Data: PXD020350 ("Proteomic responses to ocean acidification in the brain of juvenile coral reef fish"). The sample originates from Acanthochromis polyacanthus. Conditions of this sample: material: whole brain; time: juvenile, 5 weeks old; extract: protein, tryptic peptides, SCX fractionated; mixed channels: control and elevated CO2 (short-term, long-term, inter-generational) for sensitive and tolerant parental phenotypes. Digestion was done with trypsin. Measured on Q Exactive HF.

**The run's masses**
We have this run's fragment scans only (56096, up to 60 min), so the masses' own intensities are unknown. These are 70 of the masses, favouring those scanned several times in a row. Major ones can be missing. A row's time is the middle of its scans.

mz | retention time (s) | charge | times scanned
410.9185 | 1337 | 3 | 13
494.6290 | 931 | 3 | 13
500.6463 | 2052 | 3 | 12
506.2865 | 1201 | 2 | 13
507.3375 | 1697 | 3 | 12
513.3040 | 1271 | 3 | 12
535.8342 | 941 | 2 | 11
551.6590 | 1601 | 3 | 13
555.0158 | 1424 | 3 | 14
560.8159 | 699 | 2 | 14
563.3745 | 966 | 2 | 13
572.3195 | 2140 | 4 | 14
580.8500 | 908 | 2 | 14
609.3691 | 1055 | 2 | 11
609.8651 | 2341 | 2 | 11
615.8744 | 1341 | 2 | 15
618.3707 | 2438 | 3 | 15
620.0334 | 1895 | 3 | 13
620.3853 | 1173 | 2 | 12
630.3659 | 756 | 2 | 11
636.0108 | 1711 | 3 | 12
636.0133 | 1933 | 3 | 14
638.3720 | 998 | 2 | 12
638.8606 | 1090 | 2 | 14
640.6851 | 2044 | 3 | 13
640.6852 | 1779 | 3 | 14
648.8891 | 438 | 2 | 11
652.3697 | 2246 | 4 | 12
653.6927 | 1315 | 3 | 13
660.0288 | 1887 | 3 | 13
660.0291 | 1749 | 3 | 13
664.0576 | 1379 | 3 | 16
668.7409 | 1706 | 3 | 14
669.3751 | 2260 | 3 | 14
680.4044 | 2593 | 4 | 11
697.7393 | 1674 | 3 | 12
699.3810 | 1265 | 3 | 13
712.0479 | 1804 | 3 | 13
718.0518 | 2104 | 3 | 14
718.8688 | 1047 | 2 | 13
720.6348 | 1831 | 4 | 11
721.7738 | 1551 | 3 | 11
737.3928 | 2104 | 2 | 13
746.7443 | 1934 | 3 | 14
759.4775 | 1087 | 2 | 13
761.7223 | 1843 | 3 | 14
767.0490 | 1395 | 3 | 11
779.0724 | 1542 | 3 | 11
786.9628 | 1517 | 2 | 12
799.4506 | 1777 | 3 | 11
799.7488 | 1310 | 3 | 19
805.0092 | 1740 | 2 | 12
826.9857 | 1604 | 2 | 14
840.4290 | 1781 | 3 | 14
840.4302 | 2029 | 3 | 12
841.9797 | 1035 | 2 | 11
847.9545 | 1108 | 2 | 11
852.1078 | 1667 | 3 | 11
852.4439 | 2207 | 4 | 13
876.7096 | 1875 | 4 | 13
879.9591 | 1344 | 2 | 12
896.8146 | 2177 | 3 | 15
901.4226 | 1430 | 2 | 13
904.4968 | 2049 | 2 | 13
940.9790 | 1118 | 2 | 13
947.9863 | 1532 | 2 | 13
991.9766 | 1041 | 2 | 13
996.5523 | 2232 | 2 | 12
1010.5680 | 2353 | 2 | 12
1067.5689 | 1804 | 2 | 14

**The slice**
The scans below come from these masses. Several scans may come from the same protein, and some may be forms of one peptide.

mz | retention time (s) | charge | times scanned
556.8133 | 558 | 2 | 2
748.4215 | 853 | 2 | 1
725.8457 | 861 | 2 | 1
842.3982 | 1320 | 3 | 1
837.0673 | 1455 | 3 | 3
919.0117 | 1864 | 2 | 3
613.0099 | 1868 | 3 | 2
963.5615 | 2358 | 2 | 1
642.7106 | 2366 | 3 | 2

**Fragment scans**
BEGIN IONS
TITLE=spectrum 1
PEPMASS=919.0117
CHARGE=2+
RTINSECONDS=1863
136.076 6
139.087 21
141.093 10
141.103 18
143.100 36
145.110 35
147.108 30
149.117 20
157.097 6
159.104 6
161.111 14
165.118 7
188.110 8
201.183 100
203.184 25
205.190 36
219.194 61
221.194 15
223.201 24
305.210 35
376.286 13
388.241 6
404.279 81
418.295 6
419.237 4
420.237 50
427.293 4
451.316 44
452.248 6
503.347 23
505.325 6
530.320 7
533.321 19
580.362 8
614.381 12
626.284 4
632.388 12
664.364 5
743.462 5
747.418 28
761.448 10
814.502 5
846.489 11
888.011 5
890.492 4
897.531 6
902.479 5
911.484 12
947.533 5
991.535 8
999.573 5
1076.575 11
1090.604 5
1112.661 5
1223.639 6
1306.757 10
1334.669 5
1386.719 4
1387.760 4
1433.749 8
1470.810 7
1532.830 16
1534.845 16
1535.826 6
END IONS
Interpretation: (+304.21)-VVEDVTEFYK(+304.21) (prob. 99%)
What each peak is: 404.28 (b1), 451.32 (y1), 305.21 (whole tag), 747.42 (b4), 503.35 (b2), 376.29 (a1), 632.39 (b3), 614.38 (y2), 1076.58 (b7), 846.49 (b5), 761.45 (y3), 1433.75 (y9), 991.54 (y5), 136.08 (Imm-Y), 1223.64 (b8), 1090.60 (y6), 1334.67 (y8), 947.53 (b6), 1386.72 (b9), 890.49 (y4)

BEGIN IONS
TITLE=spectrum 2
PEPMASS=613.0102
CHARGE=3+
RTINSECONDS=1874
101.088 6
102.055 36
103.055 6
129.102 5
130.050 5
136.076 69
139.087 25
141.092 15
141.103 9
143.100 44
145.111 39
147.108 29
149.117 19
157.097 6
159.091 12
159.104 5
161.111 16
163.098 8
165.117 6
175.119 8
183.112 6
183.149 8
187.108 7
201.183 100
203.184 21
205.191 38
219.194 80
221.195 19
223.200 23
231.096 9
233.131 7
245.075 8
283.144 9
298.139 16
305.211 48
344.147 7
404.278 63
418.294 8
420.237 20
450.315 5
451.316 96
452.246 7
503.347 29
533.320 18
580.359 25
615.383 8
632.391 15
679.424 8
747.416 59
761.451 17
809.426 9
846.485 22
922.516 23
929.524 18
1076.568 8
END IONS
Same neutral mass as scan 1, in a different charge state and at about the same time. The peaks in common include that scan's b1, b2, b3, b4, b5, b7, y1 and y3.
Interpretation: (+304.21)-VVEDVTEFYK(+304.21) (prob. 99%)
What each peak is: 451.32 (y1), 136.08 (Imm-Y), 404.28 (b1), 747.42 (b4), 305.21 (whole tag), 102.06 (Imm-E), 503.35 (b2), 846.49 (b5), 929.52 (b6-H2O), 761.45 (y3), 632.39 (b3), 1076.57 (b7), 344.15 (internal VED)

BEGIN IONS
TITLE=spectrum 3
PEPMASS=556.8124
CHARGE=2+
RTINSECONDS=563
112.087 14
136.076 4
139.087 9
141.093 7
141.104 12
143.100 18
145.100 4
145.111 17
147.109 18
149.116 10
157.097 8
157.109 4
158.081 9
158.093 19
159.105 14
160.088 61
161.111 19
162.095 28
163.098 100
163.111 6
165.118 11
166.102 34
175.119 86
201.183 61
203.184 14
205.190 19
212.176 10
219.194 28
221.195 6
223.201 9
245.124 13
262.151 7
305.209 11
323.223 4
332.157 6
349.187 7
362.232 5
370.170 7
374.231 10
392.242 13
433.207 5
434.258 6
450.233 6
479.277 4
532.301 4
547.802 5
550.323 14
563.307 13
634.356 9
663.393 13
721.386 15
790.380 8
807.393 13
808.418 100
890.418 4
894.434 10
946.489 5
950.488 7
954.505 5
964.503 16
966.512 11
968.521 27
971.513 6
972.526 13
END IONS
Interpretation: (+304.21)-SSALTSSR (prob. 99%)
What each peak is: 175.12 (y1), 158.09 (y1-NH3), 721.39 (y7), 550.32 (b3), 112.09 (Imm-R-NH3), 245.12 (y2-NH3), 392.24 (b1), 563.31 (y5), 663.39 (b4), 634.36 (y6), 349.19 (y3), 262.15 (y2), 450.23 (y4), 332.16 (y3-NH3), 547.80 (p-H2O++), 433.21 (y4-NH3), 479.28 (b2), 532.30 (b3-H2O), 157.11 (y1-H2O)

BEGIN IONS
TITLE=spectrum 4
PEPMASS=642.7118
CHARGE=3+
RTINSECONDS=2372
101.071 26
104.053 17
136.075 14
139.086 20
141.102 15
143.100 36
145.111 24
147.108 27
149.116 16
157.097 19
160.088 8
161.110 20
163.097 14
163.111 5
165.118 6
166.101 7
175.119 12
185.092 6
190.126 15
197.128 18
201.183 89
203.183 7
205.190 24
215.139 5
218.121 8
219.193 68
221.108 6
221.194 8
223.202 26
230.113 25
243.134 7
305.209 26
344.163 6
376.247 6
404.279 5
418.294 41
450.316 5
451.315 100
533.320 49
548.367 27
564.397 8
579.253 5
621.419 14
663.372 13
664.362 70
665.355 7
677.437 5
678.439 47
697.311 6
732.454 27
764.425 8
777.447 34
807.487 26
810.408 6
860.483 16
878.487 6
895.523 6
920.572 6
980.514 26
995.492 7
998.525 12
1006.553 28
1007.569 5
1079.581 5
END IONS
Interpretation: (+304.21)-LDMLTQLEGGLK(+304.21) (prob. 99%)
What each peak is: 451.32 (y1), 664.36 (b3), 533.32 (b2), 678.44 (y4), 418.29 (b1), 777.45 (b4), 1006.55 (b6), 807.49 (y5), 305.21 (whole tag), 101.07 (Imm-Q), 104.05 (Imm-M), 860.48 (b5-H2O), 621.42 (y3), 564.40 (y2), 878.49 (b5), 920.57 (y6)
Probably mixed in: (+304.21)-IMNTFSVVPSPK(+304.21) [z=3] - 548.37 (y2), 663.37 (b3), 732.45 (y4), 764.43 (b4), 998.53 (b6)

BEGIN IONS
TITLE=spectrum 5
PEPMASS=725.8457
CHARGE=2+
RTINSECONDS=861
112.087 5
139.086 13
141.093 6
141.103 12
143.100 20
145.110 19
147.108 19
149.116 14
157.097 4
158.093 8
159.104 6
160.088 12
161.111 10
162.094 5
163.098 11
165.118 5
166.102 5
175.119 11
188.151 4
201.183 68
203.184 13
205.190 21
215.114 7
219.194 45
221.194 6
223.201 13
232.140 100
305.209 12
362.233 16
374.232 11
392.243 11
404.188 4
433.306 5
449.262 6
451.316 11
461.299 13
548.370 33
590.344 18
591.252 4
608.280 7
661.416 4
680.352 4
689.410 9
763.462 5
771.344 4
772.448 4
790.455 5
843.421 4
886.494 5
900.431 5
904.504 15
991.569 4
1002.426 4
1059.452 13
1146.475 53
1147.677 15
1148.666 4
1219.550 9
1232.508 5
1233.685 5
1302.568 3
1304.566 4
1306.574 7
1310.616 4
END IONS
Interpretation: (+304.21)-SGGSSYGFGDGR (prob. 99%)
What each peak is: 232.14 (y2), 1059.45 (y11), 175.12 (y1), 392.24 (b1), 1219.55 (b10), 158.09 (y1-NH3), 608.28 (y6), 215.11 (y2-NH3), 449.26 (b2), 900.43 (b7), 112.09 (Imm-R-NH3), 680.35 (b5), 591.25 (y6-NH3), 771.34 (y7), 843.42 (b6), 1002.43 (y10), 404.19 (y4)
Probably mixed in: (+304.21)-GVEVTNPK(+304.21) [z=2] - 451.32 (y1), 461.30 (b2), 548.37 (y2), 590.34 (b3), 689.41 (b4), 763.46 (y4), 904.50 (b6), 991.57 (y6)

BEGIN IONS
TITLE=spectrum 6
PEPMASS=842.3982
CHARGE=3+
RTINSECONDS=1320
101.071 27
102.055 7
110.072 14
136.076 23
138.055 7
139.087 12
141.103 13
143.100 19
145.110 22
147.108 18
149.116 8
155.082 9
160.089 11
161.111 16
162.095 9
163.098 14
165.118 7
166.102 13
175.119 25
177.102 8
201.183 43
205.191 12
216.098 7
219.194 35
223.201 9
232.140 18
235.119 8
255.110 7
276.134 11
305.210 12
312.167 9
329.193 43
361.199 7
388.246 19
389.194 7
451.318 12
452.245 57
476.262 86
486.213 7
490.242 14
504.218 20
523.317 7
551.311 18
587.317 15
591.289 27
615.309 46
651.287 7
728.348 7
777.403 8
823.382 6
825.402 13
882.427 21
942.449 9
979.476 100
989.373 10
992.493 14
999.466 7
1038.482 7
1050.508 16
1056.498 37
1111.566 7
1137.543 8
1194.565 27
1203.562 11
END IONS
Interpretation: (+304.21)-M(+15.99)YPETGGFQGSAPGPHDFPGR (prob. 99%)
What each peak is: 979.48 (y9), 476.26 (y4), 452.25 (b1), 615.31 (b2), 329.19 (y3), 1056.50 (b7), 591.29 (y5), 1194.57 (y12), 101.07 (Imm-Q), 175.12 (y1), 136.08 (Imm-Y), 882.43 (y8), 504.22 (internal PGPHD), 551.31 (b2-CH4SO), 232.14 (y2), 1050.51 (y10), 587.32 (a2), 490.24 (y9++), 992.49 (b7-CH4SO), 110.07 (Imm-H), 825.40 (y7), 1203.56 (b8), 276.13 (internal FQ), 155.08 (internal PG), 312.17 (y3-NH3), 942.45 (b5), 777.40 (b4-CH4SO), 235.12 (internal PH), 1137.54 (y11), 728.35 (y6), 102.06 (Imm-E), 389.19 (internal PGPH), 216.10 (internal TGG), 651.29 (internal PGPHDF), 999.47 (b6), 1038.48 (b7-H2O)

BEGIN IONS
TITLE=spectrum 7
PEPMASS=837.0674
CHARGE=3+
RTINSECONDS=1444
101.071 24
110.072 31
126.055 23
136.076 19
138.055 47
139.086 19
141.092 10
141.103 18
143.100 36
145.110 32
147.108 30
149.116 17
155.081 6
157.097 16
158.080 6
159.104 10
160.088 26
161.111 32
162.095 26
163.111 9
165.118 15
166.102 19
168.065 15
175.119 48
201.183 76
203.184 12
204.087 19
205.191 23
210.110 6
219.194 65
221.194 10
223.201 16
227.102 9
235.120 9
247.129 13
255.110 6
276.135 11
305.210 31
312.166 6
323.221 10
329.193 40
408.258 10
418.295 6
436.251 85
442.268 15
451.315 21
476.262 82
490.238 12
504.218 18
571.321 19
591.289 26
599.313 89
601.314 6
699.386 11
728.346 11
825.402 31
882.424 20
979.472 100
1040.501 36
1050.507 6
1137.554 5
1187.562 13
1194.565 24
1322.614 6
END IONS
Against scan 6, this peptide measures about 15.99 Da lighter. Shared peaks include that scan's y5, y6, y8, y9, y9++, y10, y11 and y12. Moved by the same mass: scan 6's b1 to 436.25, b2 to 599.31, b7 to 1040.50, b8 to 1187.56.
Interpretation: (+304.21)-MYPETGGFQGSAPGPHDFPGR (prob. 99%)
What each peak is: 979.47 (y9), 599.31 (b2), 436.25 (b1), 476.26 (y4), 175.12 (y1), 329.19 (y3), 1040.50 (b7), 825.40 (b4), 305.21 (whole tag), 110.07 (Imm-H), 591.29 (y5), 101.07 (Imm-Q), 1194.57 (y12), 882.42 (y8), 136.08 (Imm-Y), 571.32 (a2), 504.22 (internal PGPHD), 1187.56 (b8), 490.24 (y9++), 728.35 (y6), 276.14 (internal FQ), 408.26 (a1), 235.12 (internal PH), 227.10 (internal PE), 155.08 (internal PG), 1322.61 (y13), 312.17 (y3-NH3), 1050.51 (y10), 1137.55 (y11)

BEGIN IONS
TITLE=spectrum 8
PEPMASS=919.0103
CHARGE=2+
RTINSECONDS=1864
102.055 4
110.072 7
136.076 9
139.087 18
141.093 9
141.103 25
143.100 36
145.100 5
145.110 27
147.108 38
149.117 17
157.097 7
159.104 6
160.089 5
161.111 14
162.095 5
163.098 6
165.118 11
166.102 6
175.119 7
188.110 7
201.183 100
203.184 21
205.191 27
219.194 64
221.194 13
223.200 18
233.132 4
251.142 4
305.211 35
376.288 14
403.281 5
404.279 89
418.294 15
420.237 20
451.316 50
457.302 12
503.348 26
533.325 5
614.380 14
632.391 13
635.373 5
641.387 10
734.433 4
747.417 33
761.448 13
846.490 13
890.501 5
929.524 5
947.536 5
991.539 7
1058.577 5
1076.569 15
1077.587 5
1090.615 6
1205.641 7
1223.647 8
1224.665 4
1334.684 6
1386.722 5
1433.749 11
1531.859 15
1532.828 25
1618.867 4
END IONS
Same neutral mass as scan 2, in a different charge state and at about the same time. Shared peaks include scan 2's b1, b2, b3, b4, b5, b7, y1 and y3.
Interpretation: (+304.21)-VVEDVTEFYK(+304.21) (prob. 99%)
What each peak is: 404.28 (b1), 451.32 (y1), 305.21 (whole tag), 747.42 (b4), 503.35 (b2), 1076.57 (b7), 376.29 (a1), 614.38 (y2), 632.39 (b3), 846.49 (b5), 761.45 (y3), 1433.75 (y9), 136.08 (Imm-Y), 1223.65 (b8), 991.54 (y5), 1205.64 (y7), 1090.62 (y6), 1334.68 (y8), 1386.72 (b9), 1058.58 (b7-H2O), 929.52 (b6-H2O), 947.54 (b6), 890.50 (y4), 102.06 (Imm-E)

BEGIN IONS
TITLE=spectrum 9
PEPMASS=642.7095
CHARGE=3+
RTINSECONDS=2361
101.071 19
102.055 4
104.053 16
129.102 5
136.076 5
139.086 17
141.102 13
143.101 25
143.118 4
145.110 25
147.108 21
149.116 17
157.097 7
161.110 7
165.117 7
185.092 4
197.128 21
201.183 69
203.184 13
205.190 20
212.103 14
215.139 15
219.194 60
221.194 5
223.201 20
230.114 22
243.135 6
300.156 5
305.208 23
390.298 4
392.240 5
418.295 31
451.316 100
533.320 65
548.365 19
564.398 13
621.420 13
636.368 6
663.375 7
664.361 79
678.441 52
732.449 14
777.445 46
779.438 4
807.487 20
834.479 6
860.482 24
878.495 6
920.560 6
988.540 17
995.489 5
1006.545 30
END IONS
Same precursor as scan 4 and at about the same time. Shared peaks include scan 4's b5, b6, y1, y2, y3, y4, y5 and y6.
Interpretation: (+304.21)-LDMLTQLEGGLK(+304.21) (prob. 99%)
What each peak is: 451.32 (y1), 664.36 (b3), 533.32 (b2), 678.44 (y4), 777.45 (b4), 418.30 (b1), 1006.55 (b6), 860.48 (b5-H2O), 230.11 (internal TQ), 197.13 (internal LT-H2O), 807.49 (y5), 101.07 (Imm-Q), 988.54 (b6-H2O), 104.05 (Imm-M), 215.14 (internal LT), 212.10 (internal TQ-H2O), 564.40 (y2), 621.42 (y3), 878.50 (b5), 920.56 (y6), 636.37 (a3), 243.14 (internal LE), 300.16 (internal LEG), 102.06 (Imm-E), 390.30 (a1)

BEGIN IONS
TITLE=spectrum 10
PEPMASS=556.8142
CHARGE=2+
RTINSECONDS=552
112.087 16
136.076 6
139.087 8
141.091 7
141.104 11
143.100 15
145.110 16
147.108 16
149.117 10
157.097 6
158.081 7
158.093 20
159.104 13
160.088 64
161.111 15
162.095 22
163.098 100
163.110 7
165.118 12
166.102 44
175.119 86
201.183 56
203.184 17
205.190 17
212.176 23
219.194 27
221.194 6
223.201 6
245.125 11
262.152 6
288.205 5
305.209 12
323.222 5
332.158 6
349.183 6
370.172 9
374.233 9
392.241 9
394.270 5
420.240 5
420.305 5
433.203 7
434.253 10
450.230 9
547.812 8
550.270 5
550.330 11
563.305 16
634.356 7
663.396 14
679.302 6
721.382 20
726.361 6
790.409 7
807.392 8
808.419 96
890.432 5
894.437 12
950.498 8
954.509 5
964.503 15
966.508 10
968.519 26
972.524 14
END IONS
The same precursor as scan 3 and at about the same time. The peaks in common include scan 3's b1, b4, y1, y2, y3, y4, y6 and y7.
Interpretation: (+304.21)-SSALTSSR (prob. 99%)
What each peak is: 175.12 (y1), 721.38 (y7), 158.09 (y1-NH3), 112.09 (Imm-R-NH3), 663.40 (b4), 305.21 (whole tag), 245.13 (y2-NH3), 450.23 (y4), 392.24 (b1), 547.81 (p-H2O++), 634.36 (y6), 433.20 (y4-NH3), 262.15 (y2), 332.16 (y3-NH3), 349.18 (y3)

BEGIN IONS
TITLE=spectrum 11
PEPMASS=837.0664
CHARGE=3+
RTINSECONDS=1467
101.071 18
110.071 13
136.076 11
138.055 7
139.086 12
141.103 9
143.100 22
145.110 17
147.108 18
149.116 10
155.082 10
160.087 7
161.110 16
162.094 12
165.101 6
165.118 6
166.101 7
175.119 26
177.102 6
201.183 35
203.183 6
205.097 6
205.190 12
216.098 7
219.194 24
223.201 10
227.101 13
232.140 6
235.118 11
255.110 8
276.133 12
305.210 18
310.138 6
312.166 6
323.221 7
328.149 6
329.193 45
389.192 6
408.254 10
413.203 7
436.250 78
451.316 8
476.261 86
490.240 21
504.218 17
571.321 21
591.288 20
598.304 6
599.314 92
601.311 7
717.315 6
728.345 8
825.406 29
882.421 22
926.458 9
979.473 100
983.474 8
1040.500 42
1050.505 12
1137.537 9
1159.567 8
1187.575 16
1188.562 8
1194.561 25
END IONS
Same precursor as scan 7 and at about the same time. The peaks in common include scan 7's y5, y6, y8, y9, y9++, y10, y11 and y12.
Interpretation: (+304.21)-MYPETGGFQGSAPGPHDFPGR (prob. 99%)
What each peak is: 979.47 (y9), 599.31 (b2), 476.26 (y4), 436.25 (b1), 329.19 (y3), 1040.50 (b7), 825.41 (b4), 175.12 (y1), 1194.56 (y12), 882.42 (y8), 571.32 (a2), 490.24 (y9++), 591.29 (y5), 305.21 (whole tag), 101.07 (Imm-Q), 504.22 (internal PGPHD), 1187.58 (b8), 227.10 (internal PE), 110.07 (Imm-H), 1050.51 (y10), 276.13 (internal FQ), 235.12 (internal PH), 136.08 (Imm-Y), 155.08 (internal PG), 408.25 (a1), 1137.54 (y11), 926.46 (b5), 728.35 (y6), 1159.57 (a8), 983.47 (b6), 216.10 (internal TGG), 413.20 (y7++), 177.10 (internal GF-CO), 165.10 (y3++), 205.10 (internal GF), 232.14 (y2), 328.15 (internal PET), 389.19 (internal PGPH), 310.14 (internal PET-H2O), 312.17 (y3-NH3)

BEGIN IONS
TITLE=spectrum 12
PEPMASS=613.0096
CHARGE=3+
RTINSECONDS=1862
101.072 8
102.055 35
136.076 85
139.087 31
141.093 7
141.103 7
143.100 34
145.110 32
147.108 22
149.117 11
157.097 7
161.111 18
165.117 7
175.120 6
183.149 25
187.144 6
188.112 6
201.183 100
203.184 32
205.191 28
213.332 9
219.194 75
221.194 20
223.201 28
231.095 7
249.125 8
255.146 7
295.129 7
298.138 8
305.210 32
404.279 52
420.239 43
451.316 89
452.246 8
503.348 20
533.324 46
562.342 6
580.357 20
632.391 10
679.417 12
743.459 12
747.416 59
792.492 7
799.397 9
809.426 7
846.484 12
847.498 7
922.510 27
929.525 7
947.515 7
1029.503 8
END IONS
Same neutral mass as scan 8, at another charge and at about the same time. Shared peaks include scan 8's b1, b2, b3, b4, b5 and y1.
Interpretation: (+304.21)-VVEDVTEFYK(+304.21) (prob. 99%)
What each peak is: 451.32 (y1), 136.08 (Imm-Y), 747.42 (b4), 404.28 (b1), 102.06 (Imm-E), 305.21 (whole tag), 503.35 (b2), 846.48 (b5), 632.39 (b3), 929.53 (b6-H2O)

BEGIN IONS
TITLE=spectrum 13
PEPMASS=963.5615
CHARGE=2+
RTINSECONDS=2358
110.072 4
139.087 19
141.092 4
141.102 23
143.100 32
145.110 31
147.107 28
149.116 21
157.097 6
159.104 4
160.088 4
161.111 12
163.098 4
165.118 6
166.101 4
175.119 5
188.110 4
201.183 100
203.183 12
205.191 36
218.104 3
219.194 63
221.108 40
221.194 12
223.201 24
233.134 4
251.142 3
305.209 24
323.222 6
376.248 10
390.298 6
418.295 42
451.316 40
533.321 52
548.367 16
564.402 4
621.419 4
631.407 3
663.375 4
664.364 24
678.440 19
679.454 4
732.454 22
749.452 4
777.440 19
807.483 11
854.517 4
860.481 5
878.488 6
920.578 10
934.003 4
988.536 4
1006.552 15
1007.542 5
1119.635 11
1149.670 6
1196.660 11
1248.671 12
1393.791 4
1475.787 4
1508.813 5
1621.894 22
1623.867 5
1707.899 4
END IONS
The same neutral mass as scan 9, in a different charge state and at about the same time. The peaks in common include that scan's b5, b6, y1, y2, y3, y4, y5 and y6.
Interpretation: (+304.21)-LDMLTQLEGGLK(+304.21) (prob. 99%)
What each peak is: 533.32 (b2), 418.30 (b1), 451.32 (y1), 664.36 (b3), 305.21 (whole tag), 678.44 (y4), 777.44 (b4), 1006.55 (b6), 1248.67 (b8), 807.48 (y5), 1119.64 (b7), 920.58 (y6), 878.49 (b5), 390.30 (a1), 1149.67 (y8), 860.48 (b5-H2O), 1508.81 (y11), 749.45 (a4), 1393.79 (y10), 988.54 (b6-H2O), 564.40 (y2), 1475.79 (b11), 621.42 (y3)

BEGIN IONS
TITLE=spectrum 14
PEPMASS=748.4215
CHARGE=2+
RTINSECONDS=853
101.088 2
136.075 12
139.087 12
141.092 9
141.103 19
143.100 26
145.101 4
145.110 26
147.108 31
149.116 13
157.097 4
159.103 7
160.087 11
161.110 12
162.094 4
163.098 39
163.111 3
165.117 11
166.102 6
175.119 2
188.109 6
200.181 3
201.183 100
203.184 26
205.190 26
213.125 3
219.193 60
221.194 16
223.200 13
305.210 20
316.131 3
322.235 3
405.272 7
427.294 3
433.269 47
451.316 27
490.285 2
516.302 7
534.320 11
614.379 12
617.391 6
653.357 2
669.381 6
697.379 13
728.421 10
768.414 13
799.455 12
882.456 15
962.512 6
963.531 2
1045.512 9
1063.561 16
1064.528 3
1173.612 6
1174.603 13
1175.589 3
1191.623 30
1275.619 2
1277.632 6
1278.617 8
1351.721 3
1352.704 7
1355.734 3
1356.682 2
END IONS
Interpretation: (+304.21)-QTYANYK(+304.21) (prob. 99%)
What each peak is: 433.27 (b1), 451.32 (y1), 305.21 (whole tag), 1063.56 (y6), 882.46 (b5), 768.41 (b4), 697.38 (b3), 799.46 (y4), 136.08 (Imm-Y), 614.38 (y2), 534.32 (b2), 728.42 (y3), 1045.51 (b6), 405.27 (a1), 516.30 (b2-H2O), 669.38 (a3), 962.51 (y5)

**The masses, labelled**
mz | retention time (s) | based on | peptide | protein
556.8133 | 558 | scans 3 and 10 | (+304.21)-SSALTSSR | A kinase (PRKA) anchor protein 8-like (A0A3Q1EGL0)
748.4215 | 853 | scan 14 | (+304.21)-QTYANYK(+304.21) | Tetraspanin (A0A3Q1F616)
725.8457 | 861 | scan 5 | (+304.21)-SGGSSYGFGDGR | A kinase (PRKA) anchor protein 8-like (A0A3Q1EGL0)
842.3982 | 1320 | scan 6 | (+304.21)-M(+15.99)YPETGGFQGSAPGPHDFPGR | A kinase (PRKA) anchor protein 8-like (A0A3Q1EGL0)
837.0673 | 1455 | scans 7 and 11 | (+304.21)-MYPETGGFQGSAPGPHDFPGR | A kinase (PRKA) anchor protein 8-like (A0A3Q1EGL0)
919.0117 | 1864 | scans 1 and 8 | (+304.21)-VVEDVTEFYK(+304.21) | Tetraspanin (A0A3Q1F616)
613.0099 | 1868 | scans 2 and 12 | (+304.21)-VVEDVTEFYK(+304.21) | Tetraspanin (A0A3Q1F616)
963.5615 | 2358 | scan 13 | (+304.21)-LDMLTQLEGGLK(+304.21) | A kinase (PRKA) anchor protein 8-like (A0A3Q1EGL0)
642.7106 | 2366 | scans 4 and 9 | (+304.21)-LDMLTQLEGGLK(+304.21) | A kinase (PRKA) anchor protein 8-like (A0A3Q1EGL0)

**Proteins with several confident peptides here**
- Scans 1, 2, 8, 12 and 14: 2 peptides of Tetraspanin (A0A3Q1F616). These scans cover residues 116-132 of its 228 residues.
- Scans 3, 4, 5, 6, 7, 9, 10, 11 and 13: 4 peptides of A kinase (PRKA) anchor protein 8-like (A0A3Q1EGL0). These scans cover residues 78-89, 106-113, 118-129 and 255-275 of its 694 residues.